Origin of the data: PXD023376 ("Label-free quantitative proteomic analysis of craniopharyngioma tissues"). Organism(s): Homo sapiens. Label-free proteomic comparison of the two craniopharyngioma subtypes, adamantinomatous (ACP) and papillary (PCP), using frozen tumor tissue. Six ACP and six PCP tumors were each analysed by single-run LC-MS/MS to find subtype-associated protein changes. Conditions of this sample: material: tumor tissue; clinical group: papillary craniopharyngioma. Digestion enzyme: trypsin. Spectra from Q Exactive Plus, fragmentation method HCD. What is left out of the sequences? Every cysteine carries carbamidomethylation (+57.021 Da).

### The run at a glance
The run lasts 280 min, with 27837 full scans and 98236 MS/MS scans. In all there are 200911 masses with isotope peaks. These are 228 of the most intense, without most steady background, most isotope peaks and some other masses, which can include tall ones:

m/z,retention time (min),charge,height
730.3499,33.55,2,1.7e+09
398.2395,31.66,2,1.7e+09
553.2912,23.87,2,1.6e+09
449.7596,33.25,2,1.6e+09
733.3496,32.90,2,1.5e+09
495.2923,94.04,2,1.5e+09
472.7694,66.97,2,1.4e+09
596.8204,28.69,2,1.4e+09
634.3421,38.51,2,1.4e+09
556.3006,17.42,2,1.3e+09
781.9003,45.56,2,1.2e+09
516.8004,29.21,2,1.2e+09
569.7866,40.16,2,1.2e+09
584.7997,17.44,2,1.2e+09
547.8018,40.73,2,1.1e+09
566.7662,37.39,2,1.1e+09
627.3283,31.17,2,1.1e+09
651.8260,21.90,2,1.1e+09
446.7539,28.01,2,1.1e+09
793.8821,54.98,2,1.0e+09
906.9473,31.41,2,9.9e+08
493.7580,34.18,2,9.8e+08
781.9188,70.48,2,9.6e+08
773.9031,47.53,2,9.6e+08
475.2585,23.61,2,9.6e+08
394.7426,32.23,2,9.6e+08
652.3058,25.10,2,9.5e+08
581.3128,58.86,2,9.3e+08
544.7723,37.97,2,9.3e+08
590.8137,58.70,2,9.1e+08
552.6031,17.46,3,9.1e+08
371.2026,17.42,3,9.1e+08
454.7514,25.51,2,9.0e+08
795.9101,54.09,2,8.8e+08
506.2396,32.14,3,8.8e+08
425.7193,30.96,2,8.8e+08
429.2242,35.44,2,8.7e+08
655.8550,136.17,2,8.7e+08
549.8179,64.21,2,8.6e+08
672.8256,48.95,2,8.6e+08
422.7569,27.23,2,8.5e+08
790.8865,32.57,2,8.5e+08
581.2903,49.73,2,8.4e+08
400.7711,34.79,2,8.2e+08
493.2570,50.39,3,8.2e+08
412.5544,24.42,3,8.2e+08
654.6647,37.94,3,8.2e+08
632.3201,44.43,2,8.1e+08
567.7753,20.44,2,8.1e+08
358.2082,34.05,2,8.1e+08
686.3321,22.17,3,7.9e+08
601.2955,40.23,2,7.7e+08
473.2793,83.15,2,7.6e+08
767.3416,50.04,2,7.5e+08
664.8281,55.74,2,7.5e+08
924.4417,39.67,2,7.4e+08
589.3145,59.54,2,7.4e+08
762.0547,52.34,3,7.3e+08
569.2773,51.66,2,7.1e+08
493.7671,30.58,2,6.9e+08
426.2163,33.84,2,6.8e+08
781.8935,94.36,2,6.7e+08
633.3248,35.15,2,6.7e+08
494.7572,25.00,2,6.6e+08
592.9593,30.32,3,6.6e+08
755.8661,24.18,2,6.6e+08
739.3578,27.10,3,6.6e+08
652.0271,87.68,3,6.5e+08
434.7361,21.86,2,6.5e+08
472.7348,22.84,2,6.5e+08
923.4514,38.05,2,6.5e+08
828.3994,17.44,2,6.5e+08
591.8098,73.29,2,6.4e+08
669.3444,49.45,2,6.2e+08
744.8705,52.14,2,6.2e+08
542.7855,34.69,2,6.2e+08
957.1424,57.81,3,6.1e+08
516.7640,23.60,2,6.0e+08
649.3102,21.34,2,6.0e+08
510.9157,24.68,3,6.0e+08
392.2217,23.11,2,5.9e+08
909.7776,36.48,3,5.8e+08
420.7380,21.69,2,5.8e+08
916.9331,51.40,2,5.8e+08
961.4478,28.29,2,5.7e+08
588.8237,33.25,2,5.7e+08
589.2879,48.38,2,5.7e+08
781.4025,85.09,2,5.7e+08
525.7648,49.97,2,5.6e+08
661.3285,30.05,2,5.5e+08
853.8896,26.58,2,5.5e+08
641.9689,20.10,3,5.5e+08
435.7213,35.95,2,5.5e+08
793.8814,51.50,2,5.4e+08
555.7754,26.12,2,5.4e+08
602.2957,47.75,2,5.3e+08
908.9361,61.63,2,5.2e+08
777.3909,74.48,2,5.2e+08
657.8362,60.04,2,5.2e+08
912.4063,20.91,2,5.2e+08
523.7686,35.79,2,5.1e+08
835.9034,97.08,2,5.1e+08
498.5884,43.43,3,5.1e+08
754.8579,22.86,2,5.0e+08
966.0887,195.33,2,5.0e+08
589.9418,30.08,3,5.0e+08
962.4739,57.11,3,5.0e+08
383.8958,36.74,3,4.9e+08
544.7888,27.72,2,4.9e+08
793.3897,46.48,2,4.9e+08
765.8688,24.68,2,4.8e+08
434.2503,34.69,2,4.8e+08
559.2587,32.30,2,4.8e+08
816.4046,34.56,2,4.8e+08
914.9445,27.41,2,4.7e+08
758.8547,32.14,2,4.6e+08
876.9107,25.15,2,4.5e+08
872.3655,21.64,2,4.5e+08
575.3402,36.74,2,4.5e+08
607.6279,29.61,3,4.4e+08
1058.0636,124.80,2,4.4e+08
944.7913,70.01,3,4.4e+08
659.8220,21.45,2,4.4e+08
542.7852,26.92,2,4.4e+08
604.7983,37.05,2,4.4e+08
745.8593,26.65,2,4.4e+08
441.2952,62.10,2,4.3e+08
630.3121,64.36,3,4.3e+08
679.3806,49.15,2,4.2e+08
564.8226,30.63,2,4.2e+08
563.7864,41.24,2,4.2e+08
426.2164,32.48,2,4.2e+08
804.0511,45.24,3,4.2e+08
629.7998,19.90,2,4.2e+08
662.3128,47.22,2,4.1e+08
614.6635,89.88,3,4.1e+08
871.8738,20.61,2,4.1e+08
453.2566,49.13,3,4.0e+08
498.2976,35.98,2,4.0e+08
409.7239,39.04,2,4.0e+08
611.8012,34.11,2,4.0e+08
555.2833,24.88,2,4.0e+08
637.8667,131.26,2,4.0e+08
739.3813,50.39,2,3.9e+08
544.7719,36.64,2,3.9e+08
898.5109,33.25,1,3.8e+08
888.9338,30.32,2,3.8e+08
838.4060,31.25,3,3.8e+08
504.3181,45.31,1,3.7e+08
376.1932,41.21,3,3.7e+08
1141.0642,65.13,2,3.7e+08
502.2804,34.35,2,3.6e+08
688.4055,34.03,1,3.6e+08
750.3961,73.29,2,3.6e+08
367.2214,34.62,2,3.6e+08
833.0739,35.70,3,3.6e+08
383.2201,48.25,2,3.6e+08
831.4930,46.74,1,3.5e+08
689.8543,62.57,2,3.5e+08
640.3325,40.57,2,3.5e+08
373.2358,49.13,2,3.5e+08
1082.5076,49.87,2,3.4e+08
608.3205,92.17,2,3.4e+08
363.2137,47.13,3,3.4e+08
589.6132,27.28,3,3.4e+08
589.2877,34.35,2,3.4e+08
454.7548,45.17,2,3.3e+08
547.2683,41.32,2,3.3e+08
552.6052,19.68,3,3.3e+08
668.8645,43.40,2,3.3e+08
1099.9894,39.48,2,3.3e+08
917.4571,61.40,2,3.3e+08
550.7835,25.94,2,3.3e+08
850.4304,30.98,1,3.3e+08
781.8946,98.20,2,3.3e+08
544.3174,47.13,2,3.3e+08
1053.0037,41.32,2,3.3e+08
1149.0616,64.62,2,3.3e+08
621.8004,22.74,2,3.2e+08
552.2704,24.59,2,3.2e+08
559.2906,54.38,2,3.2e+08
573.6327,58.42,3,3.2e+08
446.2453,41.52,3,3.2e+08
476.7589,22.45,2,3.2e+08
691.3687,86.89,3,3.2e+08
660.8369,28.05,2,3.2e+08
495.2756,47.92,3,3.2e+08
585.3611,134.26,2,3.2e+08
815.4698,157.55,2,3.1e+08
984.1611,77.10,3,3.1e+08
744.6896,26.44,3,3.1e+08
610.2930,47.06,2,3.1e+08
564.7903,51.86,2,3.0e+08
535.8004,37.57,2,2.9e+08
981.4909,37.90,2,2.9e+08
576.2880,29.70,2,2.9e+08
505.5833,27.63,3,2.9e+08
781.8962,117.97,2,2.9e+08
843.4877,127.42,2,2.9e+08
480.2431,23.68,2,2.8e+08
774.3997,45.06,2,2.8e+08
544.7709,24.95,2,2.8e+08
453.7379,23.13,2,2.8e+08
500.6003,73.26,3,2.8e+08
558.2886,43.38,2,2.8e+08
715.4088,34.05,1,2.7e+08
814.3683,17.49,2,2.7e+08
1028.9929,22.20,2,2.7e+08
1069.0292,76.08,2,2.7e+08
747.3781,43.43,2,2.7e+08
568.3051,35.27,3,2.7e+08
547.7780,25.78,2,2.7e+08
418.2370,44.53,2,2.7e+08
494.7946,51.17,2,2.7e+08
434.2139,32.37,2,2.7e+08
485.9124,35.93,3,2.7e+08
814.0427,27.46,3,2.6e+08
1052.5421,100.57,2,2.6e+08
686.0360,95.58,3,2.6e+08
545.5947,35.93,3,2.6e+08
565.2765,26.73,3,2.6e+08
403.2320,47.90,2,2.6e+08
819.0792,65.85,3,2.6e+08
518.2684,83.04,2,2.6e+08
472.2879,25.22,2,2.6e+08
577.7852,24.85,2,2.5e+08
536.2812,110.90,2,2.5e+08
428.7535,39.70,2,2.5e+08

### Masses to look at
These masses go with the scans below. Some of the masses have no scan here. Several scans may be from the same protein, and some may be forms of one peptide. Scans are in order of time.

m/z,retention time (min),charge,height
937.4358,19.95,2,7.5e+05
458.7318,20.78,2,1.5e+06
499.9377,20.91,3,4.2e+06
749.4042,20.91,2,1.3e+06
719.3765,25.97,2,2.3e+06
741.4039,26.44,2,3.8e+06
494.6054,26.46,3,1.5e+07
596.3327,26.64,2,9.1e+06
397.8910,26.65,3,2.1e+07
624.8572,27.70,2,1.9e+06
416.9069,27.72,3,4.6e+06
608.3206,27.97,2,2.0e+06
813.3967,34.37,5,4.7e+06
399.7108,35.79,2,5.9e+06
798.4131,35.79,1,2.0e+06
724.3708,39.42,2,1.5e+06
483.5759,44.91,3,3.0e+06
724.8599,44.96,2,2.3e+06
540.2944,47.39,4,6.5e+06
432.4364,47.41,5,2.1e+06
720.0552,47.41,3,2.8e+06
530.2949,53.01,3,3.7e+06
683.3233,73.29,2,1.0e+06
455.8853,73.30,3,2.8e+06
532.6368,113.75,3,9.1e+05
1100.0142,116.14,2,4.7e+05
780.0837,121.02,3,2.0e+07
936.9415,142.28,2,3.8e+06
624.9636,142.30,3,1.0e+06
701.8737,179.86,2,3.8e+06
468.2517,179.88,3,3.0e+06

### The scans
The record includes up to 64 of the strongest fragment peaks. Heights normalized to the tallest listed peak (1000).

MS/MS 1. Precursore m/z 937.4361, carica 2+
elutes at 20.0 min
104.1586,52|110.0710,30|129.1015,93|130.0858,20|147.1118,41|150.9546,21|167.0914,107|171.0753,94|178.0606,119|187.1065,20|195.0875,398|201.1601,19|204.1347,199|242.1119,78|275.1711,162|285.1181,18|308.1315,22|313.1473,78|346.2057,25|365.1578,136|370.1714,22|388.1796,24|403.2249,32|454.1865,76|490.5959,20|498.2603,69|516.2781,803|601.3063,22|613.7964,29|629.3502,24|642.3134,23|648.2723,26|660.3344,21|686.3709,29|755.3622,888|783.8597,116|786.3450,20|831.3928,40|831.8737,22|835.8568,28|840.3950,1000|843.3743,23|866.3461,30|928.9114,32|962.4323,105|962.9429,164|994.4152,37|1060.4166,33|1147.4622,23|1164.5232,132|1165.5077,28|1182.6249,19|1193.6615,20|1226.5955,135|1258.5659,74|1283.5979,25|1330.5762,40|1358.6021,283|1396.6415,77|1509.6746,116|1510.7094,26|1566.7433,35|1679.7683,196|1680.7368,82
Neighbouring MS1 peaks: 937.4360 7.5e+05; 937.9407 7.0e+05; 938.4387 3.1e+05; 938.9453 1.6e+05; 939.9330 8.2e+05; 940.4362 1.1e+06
ID: GHP(ox)GP(ox)P(ox)GP(ox)P(ox)GEQGLP(ox)GAAGK
ID confidence: likely, 75%
Protein: Collagen alpha-1(XI) chain (COL11A1, P12107), if the peptide is right
Annotation:
- 110.0710: immonium H
- 129.1015: y1-H2O
- 130.0858: y1-NH3
- 147.1118: y1
- 167.0914: a2
- 171.0753: internal P(ox)G
- 187.1065: y2-NH3
- 195.0875: b2
- 204.1347: y2
- 242.1119: internal P(ox)GA
- 275.1711: y3
- 308.1315: b3
- 313.1473: internal P(ox)GAA
- 346.2057: y4
- 365.1578: b4
- 370.1714: internal P(ox)GAAG
- 403.2249: y5
- 516.2781: y6
- 613.7964: y13++
- 629.3502: y7
- 642.3134: y14++
- 648.2723: b7
- 686.3709: y8
- 755.3622: y16++
- 783.8597: y17++
- 831.3928: y18-H2O++
- 831.8737: y18-NH3++
- 840.3950: y18++
- 928.9114: precursor-NH3++
- 1060.4166: b11
- 1226.5955: y13
- 1283.5979: y14
- 1358.6021: b14
- 1566.7433: y17
- 1679.7683: y18

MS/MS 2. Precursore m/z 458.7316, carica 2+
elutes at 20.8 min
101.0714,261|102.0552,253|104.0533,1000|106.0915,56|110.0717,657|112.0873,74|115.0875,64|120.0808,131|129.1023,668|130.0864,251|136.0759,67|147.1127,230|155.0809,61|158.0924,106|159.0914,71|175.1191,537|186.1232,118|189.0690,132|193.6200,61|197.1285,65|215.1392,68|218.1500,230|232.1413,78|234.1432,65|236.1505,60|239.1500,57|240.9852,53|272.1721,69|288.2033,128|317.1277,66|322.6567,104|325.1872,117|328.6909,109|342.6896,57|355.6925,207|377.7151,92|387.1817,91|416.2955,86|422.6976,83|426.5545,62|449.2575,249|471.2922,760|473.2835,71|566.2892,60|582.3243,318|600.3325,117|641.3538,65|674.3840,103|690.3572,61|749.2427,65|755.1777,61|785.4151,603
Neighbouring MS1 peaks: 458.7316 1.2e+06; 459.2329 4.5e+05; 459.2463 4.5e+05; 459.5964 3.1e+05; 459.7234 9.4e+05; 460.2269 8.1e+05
ID: MGQEPGVAK
ID confidence: near certain, 99%
Protein: Claudin-11 (CLDN11, O75508)
Annotation:
- 101.0714: immonium Q
- 102.0552: immonium E
- 104.0533: immonium M
- 129.1023: y1-H2O
- 130.0864: y1-NH3
- 147.1127: y1
- 155.0809: internal PG
- 189.0690: b2
- 218.1500: y2
- 236.1505: y5++
- 317.1277: b3
- 325.1872: internal PGVA
- 355.6925: y7-H2O++
- 471.2922: y5
- 582.3243: y6-H2O
- 600.3325: y6
- 785.4151: y8

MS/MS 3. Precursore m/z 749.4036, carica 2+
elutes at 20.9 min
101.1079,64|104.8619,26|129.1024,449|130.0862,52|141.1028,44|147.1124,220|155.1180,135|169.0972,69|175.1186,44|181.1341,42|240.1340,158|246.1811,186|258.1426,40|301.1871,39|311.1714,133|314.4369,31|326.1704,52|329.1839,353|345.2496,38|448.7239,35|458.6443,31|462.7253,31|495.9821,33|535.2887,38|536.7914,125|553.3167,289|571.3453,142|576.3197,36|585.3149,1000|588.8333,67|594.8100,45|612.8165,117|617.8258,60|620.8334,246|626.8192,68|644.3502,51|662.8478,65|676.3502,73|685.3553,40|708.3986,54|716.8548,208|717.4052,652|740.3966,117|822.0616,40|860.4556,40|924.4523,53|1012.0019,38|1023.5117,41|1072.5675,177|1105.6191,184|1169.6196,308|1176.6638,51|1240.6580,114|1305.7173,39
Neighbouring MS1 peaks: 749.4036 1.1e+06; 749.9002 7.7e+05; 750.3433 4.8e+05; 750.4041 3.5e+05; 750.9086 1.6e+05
ID: KEAPPM(ox)EKPEVVK
ID confidence: near certain, 99%
Protein: Small ribosomal subunit protein uS19 (RPS15, P62841)
Annotation:
- 101.1079: a1
- 129.1024: y1-H2O
- 130.0862: y1-NH3
- 141.1028: internal AP-CO
- 147.1124: y1
- 169.0972: internal AP
- 240.1340: b2-H2O
- 246.1811: y2
- 258.1426: b2
- 301.1871: a3
- 311.1714: b3-H2O
- 326.1704: internal PEV
- 329.1839: b3
- 345.2496: y3
- 536.7914: y9++
- 553.3167: y10-CH4SO++
- 571.3453: y5
- 585.3149: y10++
- 588.8333: y11-CH4SO++
- 620.8334: y11++
- 626.8192: b11++
- 676.3502: b12++
- 685.3553: y12++
- 717.4052: precursor-CH4SO++
- 740.3966: precursor-H2O++
- 1072.5675: y9
- 1105.6191: y10-CH4SO
- 1169.6196: y10
- 1176.6638: y11-CH4SO
- 1240.6580: y11

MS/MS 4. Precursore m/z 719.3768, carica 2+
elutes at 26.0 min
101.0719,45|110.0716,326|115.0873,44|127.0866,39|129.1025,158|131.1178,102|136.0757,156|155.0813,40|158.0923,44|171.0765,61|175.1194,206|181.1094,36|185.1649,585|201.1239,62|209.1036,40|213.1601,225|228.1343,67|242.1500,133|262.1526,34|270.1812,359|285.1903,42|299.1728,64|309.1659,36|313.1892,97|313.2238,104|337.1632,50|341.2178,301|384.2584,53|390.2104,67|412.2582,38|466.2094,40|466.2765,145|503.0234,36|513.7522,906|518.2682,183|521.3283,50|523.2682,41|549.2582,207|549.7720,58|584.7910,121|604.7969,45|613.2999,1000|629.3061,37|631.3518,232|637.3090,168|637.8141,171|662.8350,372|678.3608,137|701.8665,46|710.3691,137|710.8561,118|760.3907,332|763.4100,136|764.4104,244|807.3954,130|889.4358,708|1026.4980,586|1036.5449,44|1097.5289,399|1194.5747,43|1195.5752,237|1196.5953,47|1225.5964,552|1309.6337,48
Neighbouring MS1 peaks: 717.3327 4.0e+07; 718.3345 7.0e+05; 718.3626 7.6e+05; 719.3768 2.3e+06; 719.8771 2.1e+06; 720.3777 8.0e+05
ID: LVGAAHEELQQSR
ID confidence: near certain, 99%
Protein: Prelamin-A/C (LMNA, P02545)
Annotation:
- 101.0719: immonium Q
- 110.0716: immonium H
- 158.0923: y1-NH3
- 175.1194: y1
- 181.1094: internal AH-CO
- 185.1649: a2
- 209.1036: internal AH
- 213.1601: b2
- 228.1343: internal VGA
- 242.1500: internal LQ
- 262.1526: y2
- 270.1812: b3
- 299.1728: internal VGAA
- 313.2238: a4
- 337.1632: internal GAAH
- 341.2178: b4
- 384.2584: a5
- 390.2104: y3
- 412.2582: b5
- 513.7522: y8++
- 518.2682: y4
- 584.7910: y10++
- 613.2999: y11++
- 631.3518: y5
- 662.8350: y12++
- 678.3608: b7
- 710.3691: precursor-H2O++
- 710.8561: precursor-NH3++
- 760.3907: y6
- 807.3954: b8
- 889.4358: y7
- 1026.4980: y8
- 1097.5289: y9
- 1225.5964: y11

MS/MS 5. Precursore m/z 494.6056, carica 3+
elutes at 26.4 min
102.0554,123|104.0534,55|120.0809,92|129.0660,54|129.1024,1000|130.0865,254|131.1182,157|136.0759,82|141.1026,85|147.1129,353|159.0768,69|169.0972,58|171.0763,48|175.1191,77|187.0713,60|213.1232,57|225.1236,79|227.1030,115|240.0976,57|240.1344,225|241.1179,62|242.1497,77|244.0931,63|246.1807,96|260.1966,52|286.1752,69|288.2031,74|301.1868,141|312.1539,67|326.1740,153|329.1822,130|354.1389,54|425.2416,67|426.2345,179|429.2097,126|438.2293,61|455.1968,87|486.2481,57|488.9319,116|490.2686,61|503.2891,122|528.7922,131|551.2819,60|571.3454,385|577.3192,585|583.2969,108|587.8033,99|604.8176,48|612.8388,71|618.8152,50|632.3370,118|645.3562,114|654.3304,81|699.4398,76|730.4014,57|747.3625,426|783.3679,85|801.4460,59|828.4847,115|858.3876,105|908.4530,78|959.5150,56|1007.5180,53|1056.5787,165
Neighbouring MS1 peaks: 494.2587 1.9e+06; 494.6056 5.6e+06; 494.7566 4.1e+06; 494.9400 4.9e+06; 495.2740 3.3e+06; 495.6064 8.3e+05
Against scan 3, this peptide measures about 16.00 Da lighter. The peaks in common include scan 3's b3, y1, y2 and y5. Moved by the same mass, divided by the ion's charge: scan 3's b11++ to 618.8152, y9 to 1056.5787, y9++ to 528.7922, y10++ to 577.3192, y11++ to 612.8388.
ID: KEAPPMEKPEVVK
ID confidence: near certain, 99%
Protein: Small ribosomal subunit protein uS19 (RPS15, P62841)
Annotation:
- 102.0554: immonium E
- 104.0534: immonium M
- 129.1024: y1-H2O
- 130.0865: y1-NH3
- 141.1026: internal AP-CO
- 147.1129: y1
- 169.0972: internal AP
- 227.1030: internal PE
- 240.1344: b2-H2O
- 241.1179: b2-NH3
- 246.1807: y2
- 286.1752: y5++
- 301.1868: a3
- 312.1539: b3-NH3
- 326.1740: internal PEV
- 329.1822: b3
- 425.2416: internal PEVV
- 426.2345: b4
- 455.1968: internal PPME
- 488.9319: precursor-NH3+++
- 528.7922: y9++
- 571.3454: y5
- 577.3192: y10++
- 612.8388: y11++
- 618.8152: b11++
- 654.3304: b6
- 699.4398: y6
- 783.3679: b7
- 828.4847: y7
- 959.5150: y8
- 1056.5787: y9

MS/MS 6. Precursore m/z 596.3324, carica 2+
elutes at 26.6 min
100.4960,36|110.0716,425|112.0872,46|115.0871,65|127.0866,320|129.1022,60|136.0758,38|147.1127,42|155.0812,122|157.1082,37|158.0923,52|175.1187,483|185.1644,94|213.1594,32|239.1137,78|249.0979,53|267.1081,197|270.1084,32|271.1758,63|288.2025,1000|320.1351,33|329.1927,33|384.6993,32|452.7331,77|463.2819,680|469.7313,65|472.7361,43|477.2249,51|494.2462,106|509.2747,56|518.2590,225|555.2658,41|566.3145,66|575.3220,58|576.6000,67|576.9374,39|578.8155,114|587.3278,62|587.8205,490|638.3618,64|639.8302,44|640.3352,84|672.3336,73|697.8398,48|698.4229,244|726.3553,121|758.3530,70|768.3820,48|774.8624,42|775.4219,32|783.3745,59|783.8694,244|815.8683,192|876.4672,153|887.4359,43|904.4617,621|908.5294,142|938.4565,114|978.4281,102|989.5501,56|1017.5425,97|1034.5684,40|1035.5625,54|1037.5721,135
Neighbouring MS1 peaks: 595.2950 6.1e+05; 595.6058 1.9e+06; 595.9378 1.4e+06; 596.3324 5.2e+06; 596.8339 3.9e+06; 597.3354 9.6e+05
ID: HEARPLAELR
ID confidence: near certain, 99%
Protein: Protein PML (PML, P29590)
Annotation:
- 110.0716: immonium H
- 112.0872: immonium R-NH3
- 157.1082: y1-H2O
- 158.0923: y1-NH3
- 175.1187: y1
- 239.1137: a2
- 249.0979: b2-H2O
- 267.1081: b2
- 271.1758: y2-NH3
- 288.2025: y2
- 320.1351: b3-H2O
- 452.7331: b8++
- 463.2819: y8++
- 477.2249: b4-NH3
- 494.2462: b4
- 509.2747: b9++
- 587.3278: precursor-H2O++
- 587.8205: precursor-NH3++
- 698.4229: y6
- 775.4219: b7
- 876.4672: a8
- 887.4359: b8-NH3
- 904.4617: b8
- 908.5294: y8-NH3
- 989.5501: a9
- 1017.5425: b9
- 1037.5721: y9-NH3

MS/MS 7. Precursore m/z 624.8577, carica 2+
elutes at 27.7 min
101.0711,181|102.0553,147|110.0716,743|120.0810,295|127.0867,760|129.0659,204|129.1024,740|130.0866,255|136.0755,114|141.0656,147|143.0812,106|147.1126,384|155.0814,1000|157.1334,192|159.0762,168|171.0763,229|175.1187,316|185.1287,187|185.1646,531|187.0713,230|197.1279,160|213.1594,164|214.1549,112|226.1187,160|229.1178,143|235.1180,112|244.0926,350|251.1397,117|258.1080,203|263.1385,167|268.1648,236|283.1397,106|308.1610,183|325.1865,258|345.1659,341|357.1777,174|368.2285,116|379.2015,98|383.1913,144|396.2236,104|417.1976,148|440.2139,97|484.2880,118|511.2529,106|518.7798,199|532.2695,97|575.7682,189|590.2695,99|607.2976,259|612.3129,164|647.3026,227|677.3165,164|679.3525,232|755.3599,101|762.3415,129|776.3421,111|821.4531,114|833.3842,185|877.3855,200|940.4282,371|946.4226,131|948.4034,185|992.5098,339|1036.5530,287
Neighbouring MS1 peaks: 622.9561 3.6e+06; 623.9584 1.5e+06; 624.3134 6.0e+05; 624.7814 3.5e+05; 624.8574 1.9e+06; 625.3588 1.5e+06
ID: VINTSHLSIHK
ID confidence: very likely, 90%
Protein: Calpain-5 (CAPN5, O15484)
Annotation:
- 110.0716: immonium H
- 129.1024: y1-H2O
- 130.0866: y1-NH3
- 147.1126: y1
- 185.1646: a2
- 213.1594: b2
- 484.2880: y4
- 518.7798: y9++
- 1036.5530: y9

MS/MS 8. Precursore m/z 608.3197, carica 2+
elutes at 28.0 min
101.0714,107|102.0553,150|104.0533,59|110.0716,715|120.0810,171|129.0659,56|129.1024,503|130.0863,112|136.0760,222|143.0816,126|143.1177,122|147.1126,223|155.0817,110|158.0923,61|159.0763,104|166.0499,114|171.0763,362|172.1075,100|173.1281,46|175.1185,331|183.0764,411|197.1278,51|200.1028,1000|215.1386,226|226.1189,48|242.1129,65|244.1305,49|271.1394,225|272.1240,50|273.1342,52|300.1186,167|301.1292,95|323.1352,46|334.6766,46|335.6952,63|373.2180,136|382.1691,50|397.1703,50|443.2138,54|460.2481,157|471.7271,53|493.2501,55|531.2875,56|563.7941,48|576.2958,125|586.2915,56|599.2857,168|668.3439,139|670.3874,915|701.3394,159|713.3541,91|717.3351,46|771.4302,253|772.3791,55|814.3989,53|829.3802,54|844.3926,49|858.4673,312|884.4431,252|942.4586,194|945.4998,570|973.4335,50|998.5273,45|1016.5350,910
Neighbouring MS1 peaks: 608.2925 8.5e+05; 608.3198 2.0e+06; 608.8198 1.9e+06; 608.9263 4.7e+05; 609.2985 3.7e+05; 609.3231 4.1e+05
ID: AQASSTPLSPTR
ID confidence: near certain, 99%
Protein: Prelamin-A/C (LMNA, P02545)
Annotation:
- 101.0714: immonium Q
- 158.0923: y1-NH3
- 159.0763: internal AS
- 172.1075: a2
- 175.1185: y1
- 183.0764: b2-NH3
- 200.1028: b2
- 271.1394: b3
- 335.6952: y6++
- 373.2180: y3
- 460.2481: y4
- 563.7941: y11-H2O++
- 670.3874: y6
- 771.4302: y7
- 858.4673: y8
- 945.4998: y9
- 998.5273: y10-H2O
- 1016.5350: y10

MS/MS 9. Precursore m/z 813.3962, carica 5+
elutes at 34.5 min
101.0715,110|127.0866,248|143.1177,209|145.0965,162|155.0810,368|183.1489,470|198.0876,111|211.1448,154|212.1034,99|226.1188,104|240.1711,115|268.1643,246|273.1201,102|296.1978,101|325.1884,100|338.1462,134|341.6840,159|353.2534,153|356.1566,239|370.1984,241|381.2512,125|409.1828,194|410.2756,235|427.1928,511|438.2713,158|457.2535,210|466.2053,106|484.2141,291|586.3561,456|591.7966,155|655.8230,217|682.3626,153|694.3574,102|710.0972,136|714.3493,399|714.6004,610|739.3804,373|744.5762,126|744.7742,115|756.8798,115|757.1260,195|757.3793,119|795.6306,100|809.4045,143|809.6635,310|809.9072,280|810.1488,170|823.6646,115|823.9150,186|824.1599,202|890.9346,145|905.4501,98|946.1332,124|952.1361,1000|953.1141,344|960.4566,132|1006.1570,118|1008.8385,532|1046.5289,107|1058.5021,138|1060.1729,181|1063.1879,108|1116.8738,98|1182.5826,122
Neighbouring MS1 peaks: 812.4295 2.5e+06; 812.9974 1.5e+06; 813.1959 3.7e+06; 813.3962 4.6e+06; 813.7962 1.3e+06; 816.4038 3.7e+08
ID: unassigned

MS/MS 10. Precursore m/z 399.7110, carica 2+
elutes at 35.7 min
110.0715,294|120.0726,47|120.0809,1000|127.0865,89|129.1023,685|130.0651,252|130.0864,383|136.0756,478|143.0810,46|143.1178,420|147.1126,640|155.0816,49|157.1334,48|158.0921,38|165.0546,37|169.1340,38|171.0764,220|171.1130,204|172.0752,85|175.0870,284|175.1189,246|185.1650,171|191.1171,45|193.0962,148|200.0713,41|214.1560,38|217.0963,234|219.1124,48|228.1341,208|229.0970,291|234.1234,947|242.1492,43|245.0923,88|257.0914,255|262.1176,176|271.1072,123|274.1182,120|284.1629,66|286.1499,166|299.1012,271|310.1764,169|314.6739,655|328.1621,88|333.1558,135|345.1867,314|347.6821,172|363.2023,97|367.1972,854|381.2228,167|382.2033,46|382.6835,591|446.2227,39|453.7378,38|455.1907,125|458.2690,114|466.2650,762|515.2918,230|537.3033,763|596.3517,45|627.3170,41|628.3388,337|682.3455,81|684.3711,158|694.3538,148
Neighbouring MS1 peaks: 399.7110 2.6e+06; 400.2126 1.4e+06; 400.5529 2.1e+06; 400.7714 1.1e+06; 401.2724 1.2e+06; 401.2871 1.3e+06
ID: NFAVGYK
ID confidence: near certain, 99%
Protein: Non-selective voltage-gated ion channel VDAC1 (VDAC1, P21796)
Annotation:
- 120.0809: immonium F
- 129.1023: y1-H2O
- 130.0864: y1-NH3
- 136.0756: immonium Y
- 143.1178: internal AV-CO
- 147.1126: y1
- 171.1130: internal AV
- 191.1171: internal FA-CO
- 219.1124: internal FA
- 228.1341: internal AVG
- 234.1234: a2
- 245.0923: b2-NH3
- 262.1176: b2
- 310.1764: y2
- 333.1558: b3
- 367.1972: y3
- 466.2650: y4
- 537.3033: y5
- 684.3711: y6

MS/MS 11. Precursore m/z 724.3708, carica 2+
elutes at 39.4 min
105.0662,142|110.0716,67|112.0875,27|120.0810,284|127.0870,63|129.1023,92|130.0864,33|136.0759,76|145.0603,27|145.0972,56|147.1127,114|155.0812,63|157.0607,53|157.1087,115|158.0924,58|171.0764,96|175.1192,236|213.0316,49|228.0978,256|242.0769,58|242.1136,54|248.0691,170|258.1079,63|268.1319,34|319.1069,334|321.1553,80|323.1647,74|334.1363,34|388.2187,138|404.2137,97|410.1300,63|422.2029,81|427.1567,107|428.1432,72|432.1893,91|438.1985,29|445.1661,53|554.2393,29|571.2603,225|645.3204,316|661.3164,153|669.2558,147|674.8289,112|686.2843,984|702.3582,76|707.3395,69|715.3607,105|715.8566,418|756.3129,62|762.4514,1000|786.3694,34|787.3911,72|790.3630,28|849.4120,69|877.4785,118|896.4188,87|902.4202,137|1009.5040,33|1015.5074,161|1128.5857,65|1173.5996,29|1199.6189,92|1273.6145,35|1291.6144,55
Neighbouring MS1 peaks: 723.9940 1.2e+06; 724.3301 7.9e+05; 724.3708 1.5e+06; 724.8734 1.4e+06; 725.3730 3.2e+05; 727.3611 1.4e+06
ID: RQNGDDPLLTYR
ID confidence: near certain, 99%
Protein: Prelamin-A/C (LMNA, P02545)
Annotation:
- 112.0875: immonium R-NH3
- 136.0759: immonium Y
- 157.1087: y1-H2O
- 158.0924: y1-NH3
- 175.1192: y1
- 321.1553: y2-NH3
- 422.2029: y3-NH3
- 554.2393: b5-NH3
- 571.2603: b5
- 669.2558: b6-NH3
- 686.2843: b6
- 715.3607: precursor-H2O++
- 715.8566: precursor-NH3++
- 762.4514: y6
- 877.4785: y7
- 896.4188: b8
- 1009.5040: b9
- 1273.6145: b11
- 1291.6144: y11

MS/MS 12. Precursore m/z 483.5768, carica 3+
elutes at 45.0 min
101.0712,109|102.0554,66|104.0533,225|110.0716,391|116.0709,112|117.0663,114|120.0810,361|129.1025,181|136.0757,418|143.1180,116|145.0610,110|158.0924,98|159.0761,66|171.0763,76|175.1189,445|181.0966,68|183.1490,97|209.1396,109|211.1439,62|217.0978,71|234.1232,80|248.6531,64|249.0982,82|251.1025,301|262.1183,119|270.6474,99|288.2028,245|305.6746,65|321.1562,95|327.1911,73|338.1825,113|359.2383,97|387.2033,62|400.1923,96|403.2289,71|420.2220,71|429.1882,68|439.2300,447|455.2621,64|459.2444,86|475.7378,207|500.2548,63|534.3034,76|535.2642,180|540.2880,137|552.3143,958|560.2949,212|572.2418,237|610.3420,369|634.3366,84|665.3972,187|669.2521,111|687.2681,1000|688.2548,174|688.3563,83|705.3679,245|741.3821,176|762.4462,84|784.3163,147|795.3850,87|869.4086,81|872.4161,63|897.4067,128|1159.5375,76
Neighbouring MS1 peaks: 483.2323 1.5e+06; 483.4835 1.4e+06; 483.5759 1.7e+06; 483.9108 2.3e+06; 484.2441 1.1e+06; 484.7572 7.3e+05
Relative to scan 11, this peptide measures about 0.98 Da heavier. The peaks in common include that scan's y1 and y6. Shifted by that mass: scan 11's b5 to 572.2418, b6 to 687.2681, b8 to 897.4067.
ID: RQN(deam)GDDPLLTYR
ID confidence: very likely, 85%
Protein: Prelamin-A/C (LMNA, P02545)
Annotation:
- 101.0712: immonium Q
- 136.0757: immonium Y
- 158.0924: y1-NH3
- 175.1189: y1
- 183.1490: internal PL-CO
- 211.1439: internal PL
- 321.1562: y2-NH3
- 338.1825: y2
- 400.1923: b3
- 439.2300: y3
- 534.3034: y4-H2O
- 552.3143: y4
- 572.2418: b5
- 665.3972: y5
- 669.2521: b6-H2O
- 687.2681: b6
- 762.4462: y6
- 784.3163: b7
- 869.4086: a8
- 897.4067: b8

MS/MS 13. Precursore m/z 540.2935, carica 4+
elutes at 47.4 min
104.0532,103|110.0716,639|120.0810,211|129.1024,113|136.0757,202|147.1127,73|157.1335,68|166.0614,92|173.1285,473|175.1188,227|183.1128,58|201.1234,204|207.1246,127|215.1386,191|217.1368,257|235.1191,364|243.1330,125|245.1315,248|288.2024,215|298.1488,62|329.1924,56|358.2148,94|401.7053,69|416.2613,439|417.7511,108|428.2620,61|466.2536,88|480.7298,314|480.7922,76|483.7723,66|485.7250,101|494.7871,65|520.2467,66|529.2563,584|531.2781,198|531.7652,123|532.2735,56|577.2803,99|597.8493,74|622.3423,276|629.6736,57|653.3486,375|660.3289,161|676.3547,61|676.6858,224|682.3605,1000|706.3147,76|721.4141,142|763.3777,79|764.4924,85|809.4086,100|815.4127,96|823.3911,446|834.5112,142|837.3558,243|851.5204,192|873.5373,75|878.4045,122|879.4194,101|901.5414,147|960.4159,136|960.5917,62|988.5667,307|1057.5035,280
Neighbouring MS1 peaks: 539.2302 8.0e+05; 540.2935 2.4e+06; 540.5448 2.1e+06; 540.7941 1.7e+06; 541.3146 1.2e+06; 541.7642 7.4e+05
ID: LSALRPIVNHPHYEDAGLR
ID confidence: near certain, 99%
Protein: Protein C-mannosyl-transferase DPY19L1 (DPY19L1, Q2PZI1)
Annotation:
- 110.0716: immonium H
- 136.0757: immonium Y
- 173.1285: a2
- 175.1188: y1
- 183.1128: b2-H2O
- 201.1234: b2
- 207.1246: internal HP-CO
- 235.1191: internal HP
- 288.2024: y2
- 416.2613: y4
- 428.2620: internal SALR
- 480.7298: y8++
- 520.2467: y9-H2O++
- 529.2563: y9++
- 629.6736: y16+++
- 653.3486: y17+++
- 660.3289: y6
- 682.3605: y18+++
- 809.4086: y14++
- 823.3911: y7
- 1057.5035: y9

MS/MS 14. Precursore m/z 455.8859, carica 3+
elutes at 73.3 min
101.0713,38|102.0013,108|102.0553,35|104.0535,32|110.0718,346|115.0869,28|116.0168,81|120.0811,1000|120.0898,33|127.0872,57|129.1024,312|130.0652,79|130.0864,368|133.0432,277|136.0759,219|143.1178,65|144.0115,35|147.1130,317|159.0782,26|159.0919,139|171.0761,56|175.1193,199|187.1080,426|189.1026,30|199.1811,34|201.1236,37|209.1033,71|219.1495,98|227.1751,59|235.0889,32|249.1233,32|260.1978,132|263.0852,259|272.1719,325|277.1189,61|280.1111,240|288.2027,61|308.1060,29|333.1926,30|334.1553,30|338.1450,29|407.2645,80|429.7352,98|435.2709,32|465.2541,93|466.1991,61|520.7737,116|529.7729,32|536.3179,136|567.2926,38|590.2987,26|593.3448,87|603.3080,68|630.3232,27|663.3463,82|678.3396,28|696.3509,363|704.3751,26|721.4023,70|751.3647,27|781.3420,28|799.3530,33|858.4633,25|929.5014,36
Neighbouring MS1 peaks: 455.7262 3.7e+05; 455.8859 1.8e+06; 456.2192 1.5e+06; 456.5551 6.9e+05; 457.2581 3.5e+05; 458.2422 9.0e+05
ID: CFEAHQWFLK
ID confidence: near certain, 99%
Protein: Protein PML (PML, P29590)
Annotation:
- 101.0713: immonium Q
- 102.0553: immonium E
- 110.0718: immonium H
- 120.0811: immonium F
- 129.1024: y1-H2O
- 130.0864: y1-NH3
- 133.0432: a1
- 147.1130: y1
- 159.0919: immonium W
- 209.1033: internal AH
- 249.1233: internal FE-CO
- 260.1978: y2
- 277.1189: internal FE
- 280.1111: a2
- 308.1060: b2
- 334.1553: internal WF
- 338.1450: internal EAH
- 407.2645: y3
- 429.7352: y6++
- 465.2541: y7++
- 520.7737: y8-H2O++
- 529.7729: y8++
- 593.3448: y4
- 603.3080: y9++
- 704.3751: y5-NH3
- 721.4023: y5
- 858.4633: y6
- 929.5014: y7

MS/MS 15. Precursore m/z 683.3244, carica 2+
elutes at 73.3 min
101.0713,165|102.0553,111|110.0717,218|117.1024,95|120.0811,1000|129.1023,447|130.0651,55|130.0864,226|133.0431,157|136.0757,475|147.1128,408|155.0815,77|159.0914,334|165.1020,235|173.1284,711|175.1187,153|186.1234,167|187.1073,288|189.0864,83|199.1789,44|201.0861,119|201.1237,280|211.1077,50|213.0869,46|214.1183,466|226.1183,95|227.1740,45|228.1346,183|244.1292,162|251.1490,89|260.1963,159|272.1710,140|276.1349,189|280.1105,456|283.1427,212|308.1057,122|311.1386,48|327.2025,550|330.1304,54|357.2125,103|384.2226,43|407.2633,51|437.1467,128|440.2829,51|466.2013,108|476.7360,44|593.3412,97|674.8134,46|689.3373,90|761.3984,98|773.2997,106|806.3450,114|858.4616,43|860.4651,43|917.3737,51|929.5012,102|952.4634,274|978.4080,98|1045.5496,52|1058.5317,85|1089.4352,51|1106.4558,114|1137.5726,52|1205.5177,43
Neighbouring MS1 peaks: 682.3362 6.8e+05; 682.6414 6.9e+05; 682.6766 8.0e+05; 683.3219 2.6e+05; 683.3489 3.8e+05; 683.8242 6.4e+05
The same neutral mass as scan 14, at another charge and at about the same time. Recurring here: scan 14's b2, y1, y2, y3, y4, y6 and y7.
ID: CFEAHQWFLK
ID confidence: near certain, 99%
Protein: Protein PML (PML, P29590)
Annotation:
- 101.0713: immonium Q
- 102.0553: immonium E
- 110.0717: immonium H
- 120.0811: immonium F
- 129.1023: y1-H2O
- 130.0864: y1-NH3
- 133.0431: a1
- 147.1128: y1
- 159.0914: immonium W
- 260.1963: y2
- 280.1105: a2
- 308.1057: b2
- 407.2633: y3
- 437.1467: b3
- 466.2013: internal EAHQ
- 593.3412: y4
- 674.8134: precursor-NH3++
- 773.2997: b6
- 858.4616: y6
- 929.5012: y7
- 1058.5317: y8
- 1089.4352: b8-NH3
- 1106.4558: b8

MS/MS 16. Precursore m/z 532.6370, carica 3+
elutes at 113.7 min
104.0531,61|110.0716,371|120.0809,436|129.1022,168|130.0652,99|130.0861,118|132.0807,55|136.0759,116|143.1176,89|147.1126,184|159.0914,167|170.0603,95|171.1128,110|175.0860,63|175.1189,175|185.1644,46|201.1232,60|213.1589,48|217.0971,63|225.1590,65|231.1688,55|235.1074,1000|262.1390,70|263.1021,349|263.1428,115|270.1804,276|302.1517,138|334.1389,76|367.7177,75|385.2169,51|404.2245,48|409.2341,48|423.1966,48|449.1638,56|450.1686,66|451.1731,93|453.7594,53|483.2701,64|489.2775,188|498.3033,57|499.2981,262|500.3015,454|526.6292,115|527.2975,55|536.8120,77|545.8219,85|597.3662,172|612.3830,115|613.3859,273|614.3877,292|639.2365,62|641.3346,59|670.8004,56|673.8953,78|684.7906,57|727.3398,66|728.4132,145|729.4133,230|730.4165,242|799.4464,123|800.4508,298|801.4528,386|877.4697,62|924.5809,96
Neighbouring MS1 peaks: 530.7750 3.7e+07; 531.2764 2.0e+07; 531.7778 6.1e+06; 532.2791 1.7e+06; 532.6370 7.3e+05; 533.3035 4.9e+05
ID: RLDLVHTAALMLDK
ID confidence: near certain, 99%
Protein: U5 small nuclear ribonucleoprotein 200 kDa helicase (SNRNP200, O75643)
Annotation:
- 104.0531: immonium M
- 110.0716: immonium H
- 129.1022: y1-H2O
- 130.0861: y1-NH3
- 147.1126: y1
- 262.1390: y2
- 367.7177: b6++
- 385.2169: b3
- 409.2341: b7-H2O++
- 453.7594: b8++
- 489.2775: b9++
- 498.3033: b4
- 526.6292: precursor-H2O+++
- 536.8120: b10-H2O++
- 545.8219: b10++
- 597.3662: b5

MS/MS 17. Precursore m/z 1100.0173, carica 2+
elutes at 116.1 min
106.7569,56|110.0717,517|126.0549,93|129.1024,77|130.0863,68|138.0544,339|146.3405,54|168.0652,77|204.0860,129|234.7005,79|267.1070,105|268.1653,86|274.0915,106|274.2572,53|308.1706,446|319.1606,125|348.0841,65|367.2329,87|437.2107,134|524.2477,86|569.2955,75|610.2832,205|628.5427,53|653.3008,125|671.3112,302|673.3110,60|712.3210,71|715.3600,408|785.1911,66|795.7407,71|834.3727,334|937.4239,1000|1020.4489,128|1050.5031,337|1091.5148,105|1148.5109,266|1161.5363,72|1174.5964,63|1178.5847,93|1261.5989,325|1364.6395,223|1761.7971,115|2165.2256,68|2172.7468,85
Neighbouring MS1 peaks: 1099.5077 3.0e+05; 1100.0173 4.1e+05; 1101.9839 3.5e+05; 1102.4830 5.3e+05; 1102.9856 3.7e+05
ID: no confident match

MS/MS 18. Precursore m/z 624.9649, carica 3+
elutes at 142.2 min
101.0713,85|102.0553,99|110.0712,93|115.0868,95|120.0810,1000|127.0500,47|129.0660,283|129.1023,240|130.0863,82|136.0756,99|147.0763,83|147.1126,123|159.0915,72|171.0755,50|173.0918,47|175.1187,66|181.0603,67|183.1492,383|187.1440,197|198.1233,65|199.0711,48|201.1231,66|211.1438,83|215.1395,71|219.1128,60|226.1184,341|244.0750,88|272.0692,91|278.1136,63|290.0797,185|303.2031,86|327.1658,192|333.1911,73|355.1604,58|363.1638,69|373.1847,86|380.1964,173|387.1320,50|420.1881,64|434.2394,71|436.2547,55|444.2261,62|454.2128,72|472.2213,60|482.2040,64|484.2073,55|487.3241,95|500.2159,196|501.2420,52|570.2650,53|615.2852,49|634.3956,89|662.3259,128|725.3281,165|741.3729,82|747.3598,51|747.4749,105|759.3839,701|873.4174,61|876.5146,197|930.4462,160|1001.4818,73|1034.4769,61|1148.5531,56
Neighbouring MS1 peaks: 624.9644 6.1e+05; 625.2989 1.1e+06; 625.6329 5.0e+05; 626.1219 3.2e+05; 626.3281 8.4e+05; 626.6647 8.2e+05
ID: ECPIPQFAGNPPMTWK
ID confidence: near certain, 99%
Protein: NADPH oxidase 2 (CYBB, P04839)
Annotation:
- 101.0713: immonium Q
- 102.0553: a1
- 120.0810: immonium F
- 129.0660: internal AG
- 129.1023: y1-H2O
- 130.0863: y1-NH3
- 147.1126: y1
- 159.0915: immonium W
- 183.1492: internal PI-CO
- 198.1233: internal PQ-CO
- 211.1438: internal PI
- 219.1128: internal FA
- 226.1184: internal PQ
- 272.0692: b2-H2O
- 290.0797: b2
- 333.1911: y2
- 373.1847: internal PQF
- 380.1964: y6++
- 387.1320: b3
- 434.2394: y3
- 436.2547: internal PIPQ
- 444.2261: internal PQFA
- 472.2213: a4
- 482.2040: b4-H2O
- 500.2159: b4
- 501.2420: y9++
- 615.2852: internal PQFAGN
- 662.3259: y5
- 725.3281: b6
- 741.3729: y6-H2O
- 759.3839: y6
- 873.4174: y7
- 930.4462: y8
- 1001.4818: y9
- 1148.5531: y10

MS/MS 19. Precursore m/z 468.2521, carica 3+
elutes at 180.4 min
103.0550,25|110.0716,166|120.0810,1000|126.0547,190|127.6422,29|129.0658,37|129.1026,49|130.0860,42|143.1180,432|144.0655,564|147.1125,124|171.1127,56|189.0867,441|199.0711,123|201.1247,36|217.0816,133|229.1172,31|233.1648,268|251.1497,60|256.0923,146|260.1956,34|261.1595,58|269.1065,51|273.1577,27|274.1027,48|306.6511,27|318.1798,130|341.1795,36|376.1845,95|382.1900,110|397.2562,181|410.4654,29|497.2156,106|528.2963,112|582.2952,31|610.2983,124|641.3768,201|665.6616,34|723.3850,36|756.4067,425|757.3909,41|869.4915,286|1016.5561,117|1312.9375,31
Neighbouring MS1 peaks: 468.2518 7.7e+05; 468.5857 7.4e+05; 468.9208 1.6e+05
ID: DTGIFLDLMHLK
ID confidence: near certain, 99%
Protein: X-ray repair cross-complementing protein 6 (XRCC6, P12956)
Annotation:
- 110.0716: immonium H
- 120.0810: immonium F
- 129.1026: y1-H2O
- 130.0860: y1-NH3
- 143.1180: internal GI-CO
- 147.1125: y1
- 171.1127: internal GI
- 189.0867: a2
- 199.0711: b2-H2O
- 201.1247: internal LD-CO
- 217.0816: b2
- 229.1172: internal LD
- 233.1648: internal IF-CO
- 251.1497: internal HL
- 256.0923: b3-H2O
- 260.1956: y2
- 261.1595: internal IF
- 269.1065: internal MH
- 274.1027: b3
- 318.1798: internal GIF
- 376.1845: internal FLD
- 382.1900: internal LMH
- 397.2562: y3
- 497.2156: internal DLMH
- 528.2963: y4
- 641.3768: y5
- 756.4067: y6
- 869.4915: y7
- 1016.5561: y8

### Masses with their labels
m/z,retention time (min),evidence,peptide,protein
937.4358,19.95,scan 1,GHP(ox)GP(ox)P(ox)GP(ox)P(ox)GEQGLP(ox)GAAGK (uncertain),"COL11A1, if the peptide is right"
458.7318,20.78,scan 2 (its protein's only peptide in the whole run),MGQEPGVAK,CLDN11 (rests on one peptide)
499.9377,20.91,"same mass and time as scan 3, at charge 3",KEAPPM(ox)EKPEVVK,RPS15
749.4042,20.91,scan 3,KEAPPM(ox)EKPEVVK,RPS15
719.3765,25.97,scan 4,LVGAAHEELQQSR,LMNA
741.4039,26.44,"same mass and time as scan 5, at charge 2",KEAPPMEKPEVVK,RPS15
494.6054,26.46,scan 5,KEAPPMEKPEVVK,RPS15
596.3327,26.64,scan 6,HEARPLAELR,PML
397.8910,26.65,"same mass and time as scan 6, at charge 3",HEARPLAELR,PML
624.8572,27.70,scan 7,VINTSHLSIHK,CAPN5
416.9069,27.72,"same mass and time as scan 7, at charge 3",VINTSHLSIHK,CAPN5
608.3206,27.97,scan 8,AQASSTPLSPTR,LMNA
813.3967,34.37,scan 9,unassigned,-
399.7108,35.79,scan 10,NFAVGYK,VDAC1
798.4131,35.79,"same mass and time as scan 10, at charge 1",NFAVGYK,VDAC1
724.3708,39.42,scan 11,RQNGDDPLLTYR,LMNA
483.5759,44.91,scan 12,RQN(deam)GDDPLLTYR,LMNA
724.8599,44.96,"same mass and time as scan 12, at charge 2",RQN(deam)GDDPLLTYR,LMNA
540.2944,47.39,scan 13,LSALRPIVNHPHYEDAGLR,DPY19L1
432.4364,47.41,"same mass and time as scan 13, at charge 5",LSALRPIVNHPHYEDAGLR,DPY19L1
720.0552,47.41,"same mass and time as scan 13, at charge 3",LSALRPIVNHPHYEDAGLR,DPY19L1
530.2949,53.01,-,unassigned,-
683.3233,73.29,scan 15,CFEAHQWFLK,PML
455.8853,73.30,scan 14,CFEAHQWFLK,PML
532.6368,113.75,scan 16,RLDLVHTAALMLDK,SNRNP200
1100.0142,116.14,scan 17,unassigned,-
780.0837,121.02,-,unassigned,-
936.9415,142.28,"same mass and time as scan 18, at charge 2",ECPIPQFAGNPPMTWK,CYBB
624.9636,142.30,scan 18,ECPIPQFAGNPPMTWK,CYBB
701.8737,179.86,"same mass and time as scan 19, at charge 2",DTGIFLDLMHLK,XRCC6
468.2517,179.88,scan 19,DTGIFLDLMHLK,XRCC6

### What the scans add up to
- Scans 4, 8, 11 and 12: 3 peptides of Prelamin-A/C (LMNA, P02545). These scans cover residues 14-25, 284-296 and 471-482 of its 664 residues.
- Scans 6, 14 and 15: 2 peptides of Protein PML (PML, P29590). These scans cover residues 151-170 of its 882 residues.